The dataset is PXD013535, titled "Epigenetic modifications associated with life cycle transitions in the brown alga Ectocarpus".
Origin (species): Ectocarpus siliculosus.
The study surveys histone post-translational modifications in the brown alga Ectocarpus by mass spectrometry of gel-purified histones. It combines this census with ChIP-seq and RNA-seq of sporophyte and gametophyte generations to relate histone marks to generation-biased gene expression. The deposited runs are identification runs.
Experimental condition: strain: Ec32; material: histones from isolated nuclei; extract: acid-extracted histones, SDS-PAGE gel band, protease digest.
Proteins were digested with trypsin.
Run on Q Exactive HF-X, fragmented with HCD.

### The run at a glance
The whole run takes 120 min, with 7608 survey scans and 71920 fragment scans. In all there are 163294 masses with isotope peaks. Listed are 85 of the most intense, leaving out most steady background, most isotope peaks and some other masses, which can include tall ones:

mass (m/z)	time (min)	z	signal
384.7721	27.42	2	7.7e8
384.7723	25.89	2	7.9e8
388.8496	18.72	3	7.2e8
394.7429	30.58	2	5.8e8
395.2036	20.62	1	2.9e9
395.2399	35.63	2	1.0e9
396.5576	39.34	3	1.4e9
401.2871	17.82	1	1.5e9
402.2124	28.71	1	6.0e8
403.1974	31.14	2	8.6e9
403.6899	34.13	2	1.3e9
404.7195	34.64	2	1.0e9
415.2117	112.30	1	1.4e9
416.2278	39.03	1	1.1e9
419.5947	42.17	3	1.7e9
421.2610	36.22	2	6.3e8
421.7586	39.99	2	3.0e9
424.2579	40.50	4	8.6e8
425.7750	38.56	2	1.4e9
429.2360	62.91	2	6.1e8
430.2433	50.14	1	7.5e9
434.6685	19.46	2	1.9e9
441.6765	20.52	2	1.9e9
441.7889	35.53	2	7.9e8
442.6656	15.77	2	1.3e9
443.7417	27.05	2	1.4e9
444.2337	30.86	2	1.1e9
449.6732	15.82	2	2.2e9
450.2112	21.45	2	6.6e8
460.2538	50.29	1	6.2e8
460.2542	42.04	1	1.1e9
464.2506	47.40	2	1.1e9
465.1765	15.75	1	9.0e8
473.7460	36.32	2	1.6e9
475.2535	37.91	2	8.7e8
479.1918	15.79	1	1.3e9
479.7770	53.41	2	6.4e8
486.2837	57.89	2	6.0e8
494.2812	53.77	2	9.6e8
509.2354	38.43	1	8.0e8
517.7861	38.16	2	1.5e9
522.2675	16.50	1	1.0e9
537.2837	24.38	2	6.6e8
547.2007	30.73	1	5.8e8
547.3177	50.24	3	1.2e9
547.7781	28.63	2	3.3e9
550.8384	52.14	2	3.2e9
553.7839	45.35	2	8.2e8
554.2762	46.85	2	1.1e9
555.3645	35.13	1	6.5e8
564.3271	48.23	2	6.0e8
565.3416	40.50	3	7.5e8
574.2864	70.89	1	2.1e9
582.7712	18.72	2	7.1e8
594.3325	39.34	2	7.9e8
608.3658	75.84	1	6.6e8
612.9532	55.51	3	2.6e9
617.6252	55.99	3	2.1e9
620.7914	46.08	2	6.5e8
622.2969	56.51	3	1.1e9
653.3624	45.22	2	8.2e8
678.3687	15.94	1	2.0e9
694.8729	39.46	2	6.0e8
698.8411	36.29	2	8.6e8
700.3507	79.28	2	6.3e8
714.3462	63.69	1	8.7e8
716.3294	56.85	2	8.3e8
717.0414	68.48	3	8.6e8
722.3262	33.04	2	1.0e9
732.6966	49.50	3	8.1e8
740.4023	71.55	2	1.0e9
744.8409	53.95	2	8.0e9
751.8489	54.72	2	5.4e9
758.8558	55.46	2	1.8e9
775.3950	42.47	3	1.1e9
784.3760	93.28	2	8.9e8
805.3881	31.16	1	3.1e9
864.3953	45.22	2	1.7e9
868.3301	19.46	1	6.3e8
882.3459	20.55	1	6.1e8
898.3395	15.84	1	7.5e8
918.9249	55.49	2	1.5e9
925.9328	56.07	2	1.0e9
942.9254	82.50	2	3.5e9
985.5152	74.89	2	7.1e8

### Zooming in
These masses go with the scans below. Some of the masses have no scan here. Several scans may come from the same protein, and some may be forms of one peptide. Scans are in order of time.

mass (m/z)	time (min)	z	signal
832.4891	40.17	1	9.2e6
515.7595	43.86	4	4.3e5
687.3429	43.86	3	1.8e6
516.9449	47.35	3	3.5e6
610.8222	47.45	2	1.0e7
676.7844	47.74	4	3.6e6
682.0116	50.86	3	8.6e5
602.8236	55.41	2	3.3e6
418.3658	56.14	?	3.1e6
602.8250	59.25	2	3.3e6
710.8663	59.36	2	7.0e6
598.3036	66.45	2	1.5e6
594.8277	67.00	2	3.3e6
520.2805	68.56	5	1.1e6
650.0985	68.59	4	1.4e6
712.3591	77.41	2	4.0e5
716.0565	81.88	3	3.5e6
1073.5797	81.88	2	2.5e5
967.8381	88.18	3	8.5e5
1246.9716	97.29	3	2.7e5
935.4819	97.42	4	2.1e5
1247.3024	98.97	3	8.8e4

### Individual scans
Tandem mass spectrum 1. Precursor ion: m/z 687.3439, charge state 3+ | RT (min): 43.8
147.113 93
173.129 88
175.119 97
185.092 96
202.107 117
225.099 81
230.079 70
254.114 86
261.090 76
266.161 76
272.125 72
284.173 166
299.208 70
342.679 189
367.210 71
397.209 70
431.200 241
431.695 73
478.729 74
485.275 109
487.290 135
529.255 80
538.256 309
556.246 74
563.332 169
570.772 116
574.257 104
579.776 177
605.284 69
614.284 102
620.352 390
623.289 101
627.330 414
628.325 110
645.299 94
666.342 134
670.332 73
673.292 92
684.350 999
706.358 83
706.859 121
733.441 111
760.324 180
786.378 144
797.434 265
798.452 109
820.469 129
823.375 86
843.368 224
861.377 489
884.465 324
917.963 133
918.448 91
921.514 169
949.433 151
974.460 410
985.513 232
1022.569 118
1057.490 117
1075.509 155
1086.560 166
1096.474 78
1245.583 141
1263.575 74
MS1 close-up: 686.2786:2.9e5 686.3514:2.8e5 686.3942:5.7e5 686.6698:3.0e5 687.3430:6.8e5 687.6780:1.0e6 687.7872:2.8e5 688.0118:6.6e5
Call: KAVDAC(+57.02)DTLTTSLGPVM(+15.99)HK [high]
Interpreted peaks: 147.113 = y1, 266.161 = y2-H2O, 284.173 = y2, 299.208 = b3, 342.679 = y6²⁺, 367.210 = y3-CH4SO, 397.209 = b4-NH3, 478.729 = b9-H2O²⁺, 485.275 = b5, 529.255 = b10-H2O²⁺, 538.256 = b10²⁺, 563.332 = y5-CH4SO, 579.776 = b11-H2O²⁺, 620.352 = y6-CH4SO, 623.289 = b12-H2O²⁺, 627.330 = y5, 645.299 = b6, 684.350 = y6, 760.324 = b7, 797.434 = y7, 820.469 = y8-CH4SO, 843.368 = b8-H2O, 861.377 = b8, 884.465 = y8, 921.514 = y9-CH4SO, 974.460 = b9, 985.513 = y9, 1022.569 = y10-CH4SO, 1057.490 = b10-H2O, 1075.509 = b10, 1086.560 = y10, 1245.583 = b12-H2O, 1263.575 = b12

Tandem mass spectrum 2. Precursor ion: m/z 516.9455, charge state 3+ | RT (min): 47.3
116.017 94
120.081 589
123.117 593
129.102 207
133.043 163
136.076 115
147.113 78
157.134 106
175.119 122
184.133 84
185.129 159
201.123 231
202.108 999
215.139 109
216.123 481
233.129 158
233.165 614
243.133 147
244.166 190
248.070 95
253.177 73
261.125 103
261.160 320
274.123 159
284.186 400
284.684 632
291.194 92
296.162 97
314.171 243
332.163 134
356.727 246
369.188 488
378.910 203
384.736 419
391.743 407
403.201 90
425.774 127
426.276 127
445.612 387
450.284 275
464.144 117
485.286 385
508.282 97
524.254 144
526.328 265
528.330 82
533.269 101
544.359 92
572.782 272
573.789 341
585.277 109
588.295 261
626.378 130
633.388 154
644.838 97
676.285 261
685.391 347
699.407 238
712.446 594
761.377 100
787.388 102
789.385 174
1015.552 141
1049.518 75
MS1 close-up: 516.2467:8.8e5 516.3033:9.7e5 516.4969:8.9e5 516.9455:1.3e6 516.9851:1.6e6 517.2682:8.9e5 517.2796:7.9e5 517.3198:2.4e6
Call: LFIC(+57.02)STDPALQRK [high]
Interpreted peaks: 120.081 = Imm-F, 129.102 = y1-H2O, 133.043 = Imm-C(cam), 147.113 = y1, 233.165 = a2, 261.160 = b2, 356.727 = y6²⁺, 464.144 = internal C(+57.02)STD, 508.282 = y9²⁺, 544.359 = y4, 588.295 = y10²⁺, 644.838 = y11²⁺, 712.446 = y6, 1015.552 = y9

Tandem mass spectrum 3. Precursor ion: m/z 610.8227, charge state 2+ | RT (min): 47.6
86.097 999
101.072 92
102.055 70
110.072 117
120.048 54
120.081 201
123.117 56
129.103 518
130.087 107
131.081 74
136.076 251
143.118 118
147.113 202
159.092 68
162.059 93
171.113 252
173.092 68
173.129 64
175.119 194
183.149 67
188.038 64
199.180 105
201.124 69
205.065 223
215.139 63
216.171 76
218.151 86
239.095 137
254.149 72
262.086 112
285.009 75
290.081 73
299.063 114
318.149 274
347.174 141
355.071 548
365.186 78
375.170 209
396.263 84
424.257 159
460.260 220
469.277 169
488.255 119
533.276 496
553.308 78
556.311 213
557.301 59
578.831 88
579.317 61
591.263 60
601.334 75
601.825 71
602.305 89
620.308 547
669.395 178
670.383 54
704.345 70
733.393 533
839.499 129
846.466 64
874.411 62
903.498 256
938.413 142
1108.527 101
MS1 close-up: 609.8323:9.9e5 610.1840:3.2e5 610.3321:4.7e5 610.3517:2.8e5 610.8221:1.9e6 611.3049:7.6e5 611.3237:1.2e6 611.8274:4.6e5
Call: LGM(+15.99)GLLSPAM(+15.99)AK [high]
Interpreted peaks: 86.097 = Imm-L/I, 129.103 = y1-H2O, 130.087 = y1-NH3, 143.118 = a2, 147.113 = y1, 171.113 = b2, 201.124 = y2-NH3, 205.065 = internal GM(+15.99), 218.151 = y2, 254.149 = b3-CH4SO, 262.086 = internal GM(+15.99)G, 318.149 = b3, 347.174 = y3-H2O, 365.186 = y3, 375.170 = b4, 424.257 = b5-CH4SO, 460.260 = a5, 469.277 = y5-CH4SO, 488.255 = b5, 533.276 = y5, 556.311 = y6-CH4SO, 601.334 = b6, 602.305 = prec-NH3²⁺, 620.308 = y6, 669.395 = y7-CH4SO, 733.393 = y7, 839.499 = y9-CH4SO, 903.498 = y9
Probably mixed in: IGLSM(+15.99)IDEAEK (2+), giving 591.263 = y5, 704.345 = y6, 938.413 = y8, 1108.527 = y10

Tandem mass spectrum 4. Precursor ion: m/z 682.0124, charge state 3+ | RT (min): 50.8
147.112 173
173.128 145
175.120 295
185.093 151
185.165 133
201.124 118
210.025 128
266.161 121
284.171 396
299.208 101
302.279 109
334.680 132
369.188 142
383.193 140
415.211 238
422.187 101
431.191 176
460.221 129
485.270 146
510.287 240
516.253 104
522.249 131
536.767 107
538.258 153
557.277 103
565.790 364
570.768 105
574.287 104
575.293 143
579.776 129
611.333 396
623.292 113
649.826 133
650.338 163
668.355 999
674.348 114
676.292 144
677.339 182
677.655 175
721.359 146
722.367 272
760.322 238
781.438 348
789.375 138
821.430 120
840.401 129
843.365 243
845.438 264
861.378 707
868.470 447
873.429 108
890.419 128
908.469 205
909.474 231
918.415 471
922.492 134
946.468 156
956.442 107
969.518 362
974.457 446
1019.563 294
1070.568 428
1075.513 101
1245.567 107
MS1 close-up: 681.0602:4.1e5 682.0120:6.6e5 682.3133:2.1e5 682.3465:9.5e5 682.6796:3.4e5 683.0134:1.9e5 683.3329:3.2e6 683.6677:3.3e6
Relative to scan 1, the neutral mass is about 15.99 Da lighter. Shared peaks include that scan's b5, b7, b8, b9, b10, b10²⁺, y1 and y2. Moved by the same mass, divided by the ion's charge: scan 1's y5 to 611.333, y6 to 668.355, y6²⁺ to 334.680, y7 to 781.438, y8 to 868.470.
Call: KAVDAC(+57.02)DTLTTSLGPVMHK [high]
Interpreted peaks: 147.112 = y1, 173.128 = internal SL-CO, 201.124 = internal SL, 266.161 = y2-H2O, 284.171 = y2, 299.208 = b3, 334.680 = y6²⁺, 415.211 = y3, 422.187 = b8-H2O²⁺, 431.191 = b8²⁺, 485.270 = b5, 538.258 = b10²⁺, 579.776 = b11-H2O²⁺, 611.333 = y5, 623.292 = b12-H2O²⁺, 668.355 = y6, 760.322 = b7, 781.438 = y7, 843.365 = b8-H2O, 861.378 = b8, 868.470 = y8, 946.468 = a9, 956.442 = b9-H2O, 969.518 = y9, 974.457 = b9, 1070.568 = y10, 1075.513 = b10, 1245.567 = b12-H2O

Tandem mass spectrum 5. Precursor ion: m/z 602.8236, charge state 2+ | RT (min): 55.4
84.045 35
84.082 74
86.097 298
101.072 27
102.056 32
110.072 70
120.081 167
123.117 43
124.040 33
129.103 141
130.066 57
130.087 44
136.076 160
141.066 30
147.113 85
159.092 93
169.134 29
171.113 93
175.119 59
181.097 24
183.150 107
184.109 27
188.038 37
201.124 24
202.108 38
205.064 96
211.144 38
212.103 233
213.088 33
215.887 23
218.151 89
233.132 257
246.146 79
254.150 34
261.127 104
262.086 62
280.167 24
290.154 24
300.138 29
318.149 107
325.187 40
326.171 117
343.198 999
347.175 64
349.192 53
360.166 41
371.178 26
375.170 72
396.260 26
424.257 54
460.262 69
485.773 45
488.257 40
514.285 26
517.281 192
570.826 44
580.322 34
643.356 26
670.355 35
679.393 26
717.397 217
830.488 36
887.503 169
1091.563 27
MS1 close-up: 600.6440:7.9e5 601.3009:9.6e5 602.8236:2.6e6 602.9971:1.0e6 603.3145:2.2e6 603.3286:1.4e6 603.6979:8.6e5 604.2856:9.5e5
Against scan 3, this peptide measures about 16.00 Da lighter. The peaks in common include that scan's b2, b3, b4, b5, y1 and y2. Moved by the same mass: scan 3's y3 to 349.192, y5 to 517.281, y7 to 717.397, y9 to 887.503.
Call: LGM(+15.99)GLLSPAMAK [high]
Interpreted peaks: 84.082 = Imm-K-NH3, 86.097 = Imm-L/I, 129.103 = y1-H2O, 130.087 = y1-NH3, 147.113 = y1, 171.113 = b2, 201.124 = y2-NH3, 218.151 = y2, 254.150 = b3-CH4SO, 262.086 = internal GM(+15.99)G, 290.154 = a3, 300.138 = b3-H2O, 318.149 = b3, 347.175 = a4, 349.192 = y3, 371.178 = internal PAMA, 375.170 = b4, 424.257 = b5-CH4SO, 460.262 = a5, 488.257 = b5, 517.281 = y5, 570.826 = prec-CH4SO²⁺, 670.355 = b7-H2O, 717.397 = y7, 830.488 = y8, 887.503 = y9, 1091.563 = y11

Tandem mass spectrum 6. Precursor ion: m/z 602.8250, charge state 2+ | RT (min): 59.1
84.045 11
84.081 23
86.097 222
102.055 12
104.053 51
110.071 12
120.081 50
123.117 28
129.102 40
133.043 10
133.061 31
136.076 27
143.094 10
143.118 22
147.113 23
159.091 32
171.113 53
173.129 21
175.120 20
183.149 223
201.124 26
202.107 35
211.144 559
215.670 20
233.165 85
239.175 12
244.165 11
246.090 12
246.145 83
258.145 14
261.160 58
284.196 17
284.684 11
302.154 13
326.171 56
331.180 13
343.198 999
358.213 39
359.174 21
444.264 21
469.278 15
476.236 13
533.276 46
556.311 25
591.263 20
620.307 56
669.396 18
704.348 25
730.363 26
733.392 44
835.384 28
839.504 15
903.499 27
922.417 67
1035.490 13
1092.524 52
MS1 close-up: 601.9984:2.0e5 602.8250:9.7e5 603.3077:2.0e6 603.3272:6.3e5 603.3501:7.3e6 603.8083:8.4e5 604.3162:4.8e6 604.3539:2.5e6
Relative to scan 3, this peptide measures about 16.00 Da lighter. Recurring here: scan 3's b2, y1, y5, y6, y7 and y9. Shifted by that mass: that scan's b3 to 302.154, b4 to 359.174.
Call: LGMGLLSPAM(+15.99)AK [high]
Interpreted peaks: 84.081 = Imm-K-NH3, 86.097 = Imm-L/I, 104.053 = Imm-M, 129.102 = y1-H2O, 143.118 = a2, 147.113 = y1, 171.113 = b2, 201.124 = y2-NH3, 302.154 = b3, 331.180 = a4, 359.174 = b4, 469.278 = y5-CH4SO, 533.276 = y5, 556.311 = y6-CH4SO, 620.307 = y6, 669.396 = y7-CH4SO, 733.392 = y7, 839.504 = y9-CH4SO, 903.499 = y9

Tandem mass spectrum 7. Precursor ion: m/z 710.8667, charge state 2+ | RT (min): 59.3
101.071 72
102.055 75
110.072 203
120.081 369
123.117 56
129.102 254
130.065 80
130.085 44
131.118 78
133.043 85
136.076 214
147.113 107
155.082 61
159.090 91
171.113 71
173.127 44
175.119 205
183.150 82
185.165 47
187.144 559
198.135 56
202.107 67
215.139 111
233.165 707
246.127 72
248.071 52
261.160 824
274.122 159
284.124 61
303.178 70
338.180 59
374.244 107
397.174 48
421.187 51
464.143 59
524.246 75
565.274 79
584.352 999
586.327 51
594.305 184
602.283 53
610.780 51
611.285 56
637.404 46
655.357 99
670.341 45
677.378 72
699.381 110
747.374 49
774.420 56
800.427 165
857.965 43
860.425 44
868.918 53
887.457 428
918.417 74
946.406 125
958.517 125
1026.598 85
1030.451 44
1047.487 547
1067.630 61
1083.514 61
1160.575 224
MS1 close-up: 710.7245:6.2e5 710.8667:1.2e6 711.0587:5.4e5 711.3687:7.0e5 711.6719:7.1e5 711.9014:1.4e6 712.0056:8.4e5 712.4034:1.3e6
Compared with scan 2, the neutral mass is about 128.10 Da lighter. The peaks in common include that scan's b2. Shifted by that mass, divided by the ion's charge: scan 2's y6 to 584.352 (y5 here), y9 to 887.457 (y8 here), y10²⁺ to 524.246 (y9²⁺ here).
Call: LFIC(+57.02)STDPALQR [high]
Interpreted peaks: 101.071 = Imm-Q, 120.081 = Imm-F, 133.043 = Imm-C(cam), 175.119 = y1, 233.165 = a2, 246.127 = internal IC(+57.02)-CO, 248.071 = internal C(+57.02)S, 261.160 = b2, 274.122 = internal IC(+57.02), 284.124 = internal DPA, 303.178 = y2, 374.244 = b3, 464.143 = internal C(+57.02)STD, 524.246 = y9²⁺, 584.352 = y5, 699.381 = y6, 800.427 = y7, 887.457 = y8, 1047.487 = y9, 1160.575 = y10

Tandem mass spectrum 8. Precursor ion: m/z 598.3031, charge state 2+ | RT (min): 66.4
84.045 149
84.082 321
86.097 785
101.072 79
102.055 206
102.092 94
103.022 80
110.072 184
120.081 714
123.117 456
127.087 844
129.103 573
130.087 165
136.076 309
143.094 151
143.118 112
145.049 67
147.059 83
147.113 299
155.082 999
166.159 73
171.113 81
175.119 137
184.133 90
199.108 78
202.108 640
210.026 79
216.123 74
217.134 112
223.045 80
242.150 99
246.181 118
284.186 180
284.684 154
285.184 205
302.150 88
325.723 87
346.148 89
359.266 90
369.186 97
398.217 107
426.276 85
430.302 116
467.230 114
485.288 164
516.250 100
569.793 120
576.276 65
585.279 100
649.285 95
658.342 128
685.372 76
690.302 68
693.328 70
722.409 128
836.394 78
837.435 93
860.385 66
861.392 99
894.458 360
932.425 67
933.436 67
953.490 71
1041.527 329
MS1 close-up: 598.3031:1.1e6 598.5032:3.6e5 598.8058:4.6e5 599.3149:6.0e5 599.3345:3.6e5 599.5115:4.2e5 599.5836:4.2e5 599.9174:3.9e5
Call: GPFGDYEALVK [high]
Interpreted peaks: 84.045 = Imm-E-H2O, 84.082 = Imm-K-NH3, 86.097 = Imm-L/I, 102.055 = Imm-E, 120.081 = Imm-F, 127.087 = a2, 129.103 = y1-H2O, 130.087 = y1-NH3, 136.076 = Imm-Y, 147.113 = y1, 155.082 = b2, 246.181 = y2, 302.150 = b3, 359.266 = y3, 430.302 = y4, 569.793 = y10²⁺, 722.409 = y6, 837.435 = y7, 894.458 = y8, 1041.527 = y9

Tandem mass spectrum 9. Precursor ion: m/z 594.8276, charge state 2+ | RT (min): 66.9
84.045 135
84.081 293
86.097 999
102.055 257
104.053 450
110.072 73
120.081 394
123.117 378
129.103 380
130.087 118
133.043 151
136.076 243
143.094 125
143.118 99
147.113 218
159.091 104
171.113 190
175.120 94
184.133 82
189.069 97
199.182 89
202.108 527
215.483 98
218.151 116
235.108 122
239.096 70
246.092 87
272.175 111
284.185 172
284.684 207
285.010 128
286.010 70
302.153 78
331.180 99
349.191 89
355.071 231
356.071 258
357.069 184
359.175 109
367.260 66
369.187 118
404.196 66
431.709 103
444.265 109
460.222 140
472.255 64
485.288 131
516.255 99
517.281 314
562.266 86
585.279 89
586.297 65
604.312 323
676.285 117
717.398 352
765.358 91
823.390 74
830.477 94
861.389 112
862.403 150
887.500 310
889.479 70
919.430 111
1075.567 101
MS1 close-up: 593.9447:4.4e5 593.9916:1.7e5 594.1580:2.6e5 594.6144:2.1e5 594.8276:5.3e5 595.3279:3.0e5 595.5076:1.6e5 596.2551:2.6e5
Compared with scan 5, this peptide measures about 15.99 Da lighter. The peaks in common include that scan's b2, y1, y2, y3, y5, y7, y8 and y9. Moved by the same mass: scan 5's b3 to 302.153, b4 to 359.175, b5 to 472.255, y11 to 1075.567.
Call: LGMGLLSPAMAK [high]
Interpreted peaks: 84.081 = Imm-K-NH3, 86.097 = Imm-L/I, 104.053 = Imm-M, 129.103 = y1-H2O, 130.087 = y1-NH3, 143.118 = a2, 147.113 = y1, 171.113 = b2, 218.151 = y2, 246.092 = internal GMG, 302.153 = b3, 331.180 = y3-H2O, 349.191 = y3, 359.175 = b4, 444.265 = a5, 472.255 = b5, 517.281 = y5, 586.297 = y6-H2O, 604.312 = y6, 717.398 = y7, 830.477 = y8, 887.500 = y9, 1075.567 = y11

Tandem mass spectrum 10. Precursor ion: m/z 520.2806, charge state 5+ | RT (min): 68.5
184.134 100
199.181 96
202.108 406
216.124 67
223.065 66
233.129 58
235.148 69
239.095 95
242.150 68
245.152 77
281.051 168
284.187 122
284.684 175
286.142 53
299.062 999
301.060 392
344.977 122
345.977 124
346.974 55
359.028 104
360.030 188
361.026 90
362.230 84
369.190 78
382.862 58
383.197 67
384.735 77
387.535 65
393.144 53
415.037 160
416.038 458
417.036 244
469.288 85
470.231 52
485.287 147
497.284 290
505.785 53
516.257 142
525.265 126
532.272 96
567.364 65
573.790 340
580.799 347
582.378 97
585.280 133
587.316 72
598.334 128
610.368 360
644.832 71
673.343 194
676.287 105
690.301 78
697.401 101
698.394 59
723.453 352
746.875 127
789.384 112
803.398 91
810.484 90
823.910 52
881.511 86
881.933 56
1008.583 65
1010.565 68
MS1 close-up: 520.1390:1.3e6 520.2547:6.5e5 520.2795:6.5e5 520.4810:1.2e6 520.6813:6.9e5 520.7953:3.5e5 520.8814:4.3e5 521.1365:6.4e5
Call: SGRPVILIDGPFGDYEALVKEGHK [high]
Interpreted peaks: 286.142 = internal IDG, 362.230 = b7²⁺, 469.288 = a5, 470.231 = y4, 497.284 = b5, 505.785 = y9²⁺, 587.316 = y10²⁺, 598.334 = y5, 610.368 = b6, 644.832 = y11²⁺, 673.343 = y12²⁺, 697.401 = y6, 723.453 = b7, 746.875 = y13²⁺, 810.484 = y7, 823.910 = y15²⁺, 1008.583 = b10, 1010.565 = y9

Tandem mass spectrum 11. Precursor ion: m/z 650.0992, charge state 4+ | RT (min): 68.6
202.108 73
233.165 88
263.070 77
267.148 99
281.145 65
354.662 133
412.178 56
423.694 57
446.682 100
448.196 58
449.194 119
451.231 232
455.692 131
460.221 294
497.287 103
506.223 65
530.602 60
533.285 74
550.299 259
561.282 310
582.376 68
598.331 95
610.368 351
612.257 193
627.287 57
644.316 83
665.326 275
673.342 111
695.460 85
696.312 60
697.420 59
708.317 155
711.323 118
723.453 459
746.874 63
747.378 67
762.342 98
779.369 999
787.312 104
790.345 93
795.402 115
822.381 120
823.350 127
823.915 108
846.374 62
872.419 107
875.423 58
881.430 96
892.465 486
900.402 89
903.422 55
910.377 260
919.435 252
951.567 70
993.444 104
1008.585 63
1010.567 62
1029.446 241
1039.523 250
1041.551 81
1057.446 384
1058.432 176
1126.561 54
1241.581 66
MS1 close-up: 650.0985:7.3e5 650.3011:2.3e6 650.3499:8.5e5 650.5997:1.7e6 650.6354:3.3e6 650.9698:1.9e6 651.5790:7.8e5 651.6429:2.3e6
Same neutral mass as scan 10, at another charge and at about the same time. Shared peaks include scan 10's b6, b7, b10, y5, y9, y12²⁺, y13²⁺ and y15²⁺.
Call: SGRPVILIDGPFGDYEALVKEGHK [fairly high]
Interpreted peaks: 267.148 = y2-NH3, 497.287 = b5, 530.602 = y14³⁺, 582.376 = a6, 598.331 = y5, 610.368 = b6, 673.342 = y12²⁺, 695.460 = a7, 723.453 = b7, 746.874 = y13²⁺, 747.378 = y13²⁺ iso1, 795.402 = y14²⁺, 823.915 = y15²⁺, 872.419 = y16-H2O²⁺, 881.430 = y16²⁺, 951.567 = b9, 1008.585 = b10, 1010.567 = y9

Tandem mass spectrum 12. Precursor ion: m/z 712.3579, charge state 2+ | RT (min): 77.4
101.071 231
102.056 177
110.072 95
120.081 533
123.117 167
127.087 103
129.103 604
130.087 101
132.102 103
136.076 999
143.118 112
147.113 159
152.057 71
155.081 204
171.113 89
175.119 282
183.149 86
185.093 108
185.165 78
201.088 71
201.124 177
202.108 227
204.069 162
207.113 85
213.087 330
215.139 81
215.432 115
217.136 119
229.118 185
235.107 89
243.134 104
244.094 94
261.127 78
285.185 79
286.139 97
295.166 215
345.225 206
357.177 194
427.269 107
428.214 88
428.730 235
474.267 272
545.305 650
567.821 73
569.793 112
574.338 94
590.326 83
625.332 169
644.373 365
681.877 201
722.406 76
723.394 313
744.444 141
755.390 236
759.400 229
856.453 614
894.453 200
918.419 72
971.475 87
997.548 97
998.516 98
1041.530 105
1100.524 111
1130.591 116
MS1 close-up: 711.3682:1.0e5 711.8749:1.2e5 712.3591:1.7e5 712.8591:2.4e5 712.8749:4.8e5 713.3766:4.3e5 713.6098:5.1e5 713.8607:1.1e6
Against scan 8, this peptide measures about 228.11 Da heavier. Recurring here: that scan's y1, y6, y8, y9 and y10²⁺.
Call: IDGPFGDYEALVK [fairly high]
Interpreted peaks: 102.056 = Imm-E, 120.081 = Imm-F, 129.103 = y1-H2O, 130.087 = y1-NH3, 136.076 = Imm-Y, 147.113 = y1, 201.124 = a2, 229.118 = b2, 286.139 = b3, 569.793 = y10²⁺, 722.406 = y6, 894.453 = y8, 1041.530 = y9

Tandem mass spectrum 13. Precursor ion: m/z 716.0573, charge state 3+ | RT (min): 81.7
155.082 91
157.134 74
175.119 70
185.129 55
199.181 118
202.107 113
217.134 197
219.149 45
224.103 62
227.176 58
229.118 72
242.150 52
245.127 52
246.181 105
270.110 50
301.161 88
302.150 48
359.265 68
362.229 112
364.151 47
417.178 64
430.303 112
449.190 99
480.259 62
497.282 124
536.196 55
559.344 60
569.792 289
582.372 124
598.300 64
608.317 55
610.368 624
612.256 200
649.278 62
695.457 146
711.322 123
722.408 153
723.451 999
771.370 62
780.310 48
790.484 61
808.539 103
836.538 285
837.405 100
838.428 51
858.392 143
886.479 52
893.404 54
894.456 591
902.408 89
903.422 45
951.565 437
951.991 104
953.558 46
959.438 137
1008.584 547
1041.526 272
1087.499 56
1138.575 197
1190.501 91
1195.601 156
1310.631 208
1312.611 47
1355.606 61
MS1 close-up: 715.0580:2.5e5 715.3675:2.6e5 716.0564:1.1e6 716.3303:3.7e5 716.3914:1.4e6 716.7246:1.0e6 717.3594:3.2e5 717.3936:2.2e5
Compared with scan 10, this peptide measures about 451.22 Da lighter. Shared peaks include that scan's b5, b6, b7, b7²⁺ and b10. Shifted by that mass, divided by the ion's charge: scan 10's y6 to 246.181 (y2 here), y7 to 359.265 (y3 here), y9 to 559.344 (y5 here), y15²⁺ to 598.300 (y11²⁺ here).
Call: SGRPVILIDGPFGDYEALVK [high]
Interpreted peaks: 155.082 = internal GP, 157.134 = internal AL-CO, 185.129 = internal AL, 199.181 = internal IL-CO, 217.134 = internal PF-CO, 227.176 = internal IL, 229.118 = internal ID, 245.127 = internal PF, 246.181 = y2, 270.110 = internal DGP, 301.161 = b3, 302.150 = internal GPF, 359.265 = y3, 362.229 = b7²⁺, 364.151 = internal YEA, 417.178 = internal DGPF, 430.303 = y4, 480.259 = b5-NH3, 497.282 = b5, 559.344 = y5, 569.792 = y10²⁺, 582.372 = a6, 598.300 = y11²⁺, 610.368 = b6, 695.457 = a7, 722.408 = y6, 723.451 = b7, 808.539 = a8, 836.538 = b8, 894.456 = y8, 951.565 = b9, 1008.584 = b10, 1041.526 = y9, 1138.575 = y10, 1195.601 = y11, 1310.631 = y12

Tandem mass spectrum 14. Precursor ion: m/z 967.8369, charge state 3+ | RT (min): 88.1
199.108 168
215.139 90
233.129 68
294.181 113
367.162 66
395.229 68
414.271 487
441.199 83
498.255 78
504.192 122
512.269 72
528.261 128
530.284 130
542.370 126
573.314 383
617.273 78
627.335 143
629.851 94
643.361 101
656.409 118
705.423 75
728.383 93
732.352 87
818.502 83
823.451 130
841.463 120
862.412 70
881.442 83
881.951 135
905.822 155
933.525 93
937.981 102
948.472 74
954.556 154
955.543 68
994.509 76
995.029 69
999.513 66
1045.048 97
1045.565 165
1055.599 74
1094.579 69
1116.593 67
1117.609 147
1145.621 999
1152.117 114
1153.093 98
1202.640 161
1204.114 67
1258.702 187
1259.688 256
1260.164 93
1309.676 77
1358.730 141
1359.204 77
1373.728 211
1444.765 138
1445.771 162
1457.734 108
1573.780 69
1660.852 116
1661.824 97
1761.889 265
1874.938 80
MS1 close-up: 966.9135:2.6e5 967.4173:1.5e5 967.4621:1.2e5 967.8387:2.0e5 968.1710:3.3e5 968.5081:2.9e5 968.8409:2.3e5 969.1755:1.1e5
Call: GEPTLTDVTLITSEADLPDDLYKPGLK [high]
Interpreted peaks: 199.108 = internal PT, 215.139 = internal TL, 367.162 = b4-H2O, 414.271 = y4, 441.199 = internal DLPD, 498.255 = b5, 528.261 = internal PTLTD, 542.370 = y5, 573.314 = y10²⁺, 627.335 = internal PTLTDV, 629.851 = y11²⁺, 705.423 = y6, 732.352 = internal PDDLYK, 818.502 = y7, 881.442 = y16²⁺, 933.525 = y8, 937.981 = y17²⁺, 1045.048 = y19²⁺, 1094.579 = y20²⁺, 1145.621 = y10, 1152.117 = y21²⁺, 1202.640 = y22²⁺, 1258.702 = y11, 1309.676 = y24²⁺, 1373.728 = y12, 1444.765 = y13, 1445.771 = y13 iso1, 1457.734 = b14, 1573.780 = y14, 1660.852 = y15, 1761.889 = y16, 1874.938 = y17

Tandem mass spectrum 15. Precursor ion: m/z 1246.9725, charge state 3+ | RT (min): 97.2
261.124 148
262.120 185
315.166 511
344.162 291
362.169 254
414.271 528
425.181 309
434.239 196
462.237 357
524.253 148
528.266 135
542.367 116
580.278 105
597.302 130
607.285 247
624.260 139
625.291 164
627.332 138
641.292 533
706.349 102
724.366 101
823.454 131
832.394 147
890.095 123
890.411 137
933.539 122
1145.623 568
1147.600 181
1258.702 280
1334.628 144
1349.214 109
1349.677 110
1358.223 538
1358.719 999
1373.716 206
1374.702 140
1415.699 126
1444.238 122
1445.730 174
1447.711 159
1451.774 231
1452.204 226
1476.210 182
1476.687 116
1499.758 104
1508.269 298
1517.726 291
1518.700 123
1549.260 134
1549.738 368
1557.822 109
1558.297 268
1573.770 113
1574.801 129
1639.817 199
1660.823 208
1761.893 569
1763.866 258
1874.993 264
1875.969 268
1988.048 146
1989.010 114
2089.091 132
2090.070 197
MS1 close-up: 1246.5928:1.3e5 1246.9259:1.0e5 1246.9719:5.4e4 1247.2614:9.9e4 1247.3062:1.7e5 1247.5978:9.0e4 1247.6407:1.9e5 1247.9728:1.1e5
Compared with scan 14, this peptide measures about 837.41 Da heavier. Shared peaks include scan 14's y4, y5, y8, y10, y11, y12, y15 and y16.
Call: TVNFYVNGEPTLTDVTLITSEADLPDDLYKPGLK [fairly high]
Interpreted peaks: 262.120 = internal NF, 315.166 = b3, 414.271 = y4, 425.181 = internal NFY, 434.239 = a4, 462.237 = b4, 524.253 = internal VNFY, 528.266 = internal PTLTD, 542.367 = y5, 597.302 = a5, 607.285 = b5-H2O, 625.291 = b5, 627.332 = internal PTLTDV, 706.349 = b6-H2O, 724.366 = b6, 933.539 = y8, 1145.623 = y10, 1258.702 = y11, 1349.214 = y25-H2O²⁺, 1358.223 = y25²⁺, 1358.719 = y25²⁺ iso1, 1373.716 = y12, 1499.758 = y28-NH3²⁺, 1508.269 = y28²⁺, 1557.822 = y29²⁺, 1660.823 = y15, 1761.893 = y16, 1874.993 = y17, 1988.048 = y18, 2089.091 = y19

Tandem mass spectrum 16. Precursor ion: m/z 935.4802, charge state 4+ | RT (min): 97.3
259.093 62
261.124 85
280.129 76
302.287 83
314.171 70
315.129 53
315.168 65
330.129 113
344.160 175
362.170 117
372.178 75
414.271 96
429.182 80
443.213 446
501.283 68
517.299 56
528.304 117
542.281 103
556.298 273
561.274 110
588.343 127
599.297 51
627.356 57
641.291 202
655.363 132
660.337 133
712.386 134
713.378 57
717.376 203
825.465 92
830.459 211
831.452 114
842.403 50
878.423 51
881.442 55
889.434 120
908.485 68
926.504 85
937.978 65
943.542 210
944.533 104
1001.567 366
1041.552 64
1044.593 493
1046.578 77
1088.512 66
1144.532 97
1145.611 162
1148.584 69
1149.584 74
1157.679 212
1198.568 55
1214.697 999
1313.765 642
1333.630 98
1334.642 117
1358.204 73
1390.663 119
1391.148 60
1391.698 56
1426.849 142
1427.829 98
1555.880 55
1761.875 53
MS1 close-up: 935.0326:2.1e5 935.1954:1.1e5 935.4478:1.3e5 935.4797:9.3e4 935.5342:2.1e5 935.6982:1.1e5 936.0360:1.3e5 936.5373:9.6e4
The same neutral mass as scan 15, in a different charge state and at about the same time. Recurring here: scan 15's b3, y4, y10, y16 and y25²⁺.
Call: TVNFYVNGEPTLTDVTLITSEADLPDDLYKPGLK [low]
Interpreted peaks: 315.168 = b3, 414.271 = y4, 881.442 = y16²⁺, 937.978 = y17²⁺, 1145.611 = y10, 1358.204 = y25²⁺, 1761.875 = y16
Probably mixed in: LAEEIVGLTLLEAQELK (2+), giving 314.171 = b3, 443.213 = b4, 655.363 = b6, 712.386 = b7, 717.376 = y6, 825.465 = b8, 830.459 = y7, 943.542 = y8, 1214.697 = y11, 1313.765 = y12, 1426.849 = y13, 1555.880 = y14

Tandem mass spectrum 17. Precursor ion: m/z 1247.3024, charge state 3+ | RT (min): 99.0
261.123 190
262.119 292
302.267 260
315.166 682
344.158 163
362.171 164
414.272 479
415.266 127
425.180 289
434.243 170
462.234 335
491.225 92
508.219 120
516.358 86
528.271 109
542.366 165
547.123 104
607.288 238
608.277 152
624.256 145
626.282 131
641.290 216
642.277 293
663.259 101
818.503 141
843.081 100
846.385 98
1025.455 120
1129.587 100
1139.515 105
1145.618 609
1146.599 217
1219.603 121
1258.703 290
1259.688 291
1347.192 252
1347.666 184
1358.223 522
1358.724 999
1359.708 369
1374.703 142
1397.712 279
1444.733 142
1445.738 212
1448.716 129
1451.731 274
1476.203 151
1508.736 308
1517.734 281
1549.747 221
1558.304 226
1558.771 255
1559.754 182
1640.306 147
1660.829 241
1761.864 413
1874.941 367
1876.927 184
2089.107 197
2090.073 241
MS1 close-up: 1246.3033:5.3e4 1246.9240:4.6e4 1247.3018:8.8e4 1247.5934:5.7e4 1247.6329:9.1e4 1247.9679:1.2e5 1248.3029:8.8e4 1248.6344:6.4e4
Compared with scan 15, this peptide measures about 0.99 Da heavier. Shared peaks include scan 15's y4, y5, y10, y11, y15, y16, y19 and y25²⁺. Moved by the same mass, divided by the ion's charge: scan 15's y28²⁺ to 1508.736, y29²⁺ to 1558.304.
Call: TVNFYVN(+0.98)GEPTLTDVTLITSEADLPDDLYKPGLK [medium]
Interpreted peaks: 315.166 = b3, 414.272 = y4, 425.180 = internal NFY, 462.234 = b4, 542.366 = y5, 607.288 = b5-H2O, 608.277 = b5-NH3, 818.503 = y7, 1025.455 = b9, 1145.618 = y10, 1258.703 = y11, 1358.223 = y25²⁺, 1358.724 = y25²⁺ iso1, 1508.736 = y28²⁺, 1558.304 = y29²⁺, 1660.829 = y15, 1761.864 = y16, 1874.941 = y17, 2089.107 = y19

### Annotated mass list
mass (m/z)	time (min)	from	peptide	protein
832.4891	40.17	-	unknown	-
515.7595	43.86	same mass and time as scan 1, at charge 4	KAVDAC(+57.02)DTLTTSLGPVM(+15.99)HK	MPDH1
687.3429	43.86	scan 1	KAVDAC(+57.02)DTLTTSLGPVM(+15.99)HK	MPDH1
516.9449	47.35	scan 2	LFIC(+57.02)STDPALQRK	MPDH1
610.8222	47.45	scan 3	LGM(+15.99)GLLSPAM(+15.99)AK	MPDH1
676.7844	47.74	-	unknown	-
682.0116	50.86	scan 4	KAVDAC(+57.02)DTLTTSLGPVMHK	MPDH1
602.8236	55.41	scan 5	LGM(+15.99)GLLSPAMAK	MPDH1
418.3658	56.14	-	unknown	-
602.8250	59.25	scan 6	LGMGLLSPAM(+15.99)AK	MPDH1
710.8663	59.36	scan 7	LFIC(+57.02)STDPALQR	MPDH1
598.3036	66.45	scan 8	GPFGDYEALVK	MPDH1
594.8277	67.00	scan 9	LGMGLLSPAMAK	MPDH1
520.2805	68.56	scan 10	SGRPVILIDGPFGDYEALVKEGHK	MPDH1
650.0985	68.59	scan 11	SGRPVILIDGPFGDYEALVKEGHK	MPDH1
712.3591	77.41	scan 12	IDGPFGDYEALVK	MPDH1
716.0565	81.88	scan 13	SGRPVILIDGPFGDYEALVK	MPDH1
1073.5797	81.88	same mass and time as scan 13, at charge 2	SGRPVILIDGPFGDYEALVK	MPDH1
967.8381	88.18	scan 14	GEPTLTDVTLITSEADLPDDLYKPGLK	MPDH1
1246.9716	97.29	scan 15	TVNFYVNGEPTLTDVTLITSEADLPDDLYKPGLK	MPDH1
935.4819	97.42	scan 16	TVNFYVNGEPTLTDVTLITSEADLPDDLYKPGLK (uncertain)	MPDH1, if the peptide is right
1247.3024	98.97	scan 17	TVNFYVN(+0.98)GEPTLTDVTLITSEADLPDDLYKPGLK (uncertain)	MPDH1, if the peptide is right

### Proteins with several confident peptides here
- Scans 1, 2, 3, 4, 5, 6, 7, 8, 9, 10, 11, 12, 13, 14 and 15: 10 peptides of Mannitol 1-phosphate dehydrogenase (MPDH1, D7FMJ8). These scans cover residues 151-251 of its 525 residues. Scans 16 and 17 may belong here too.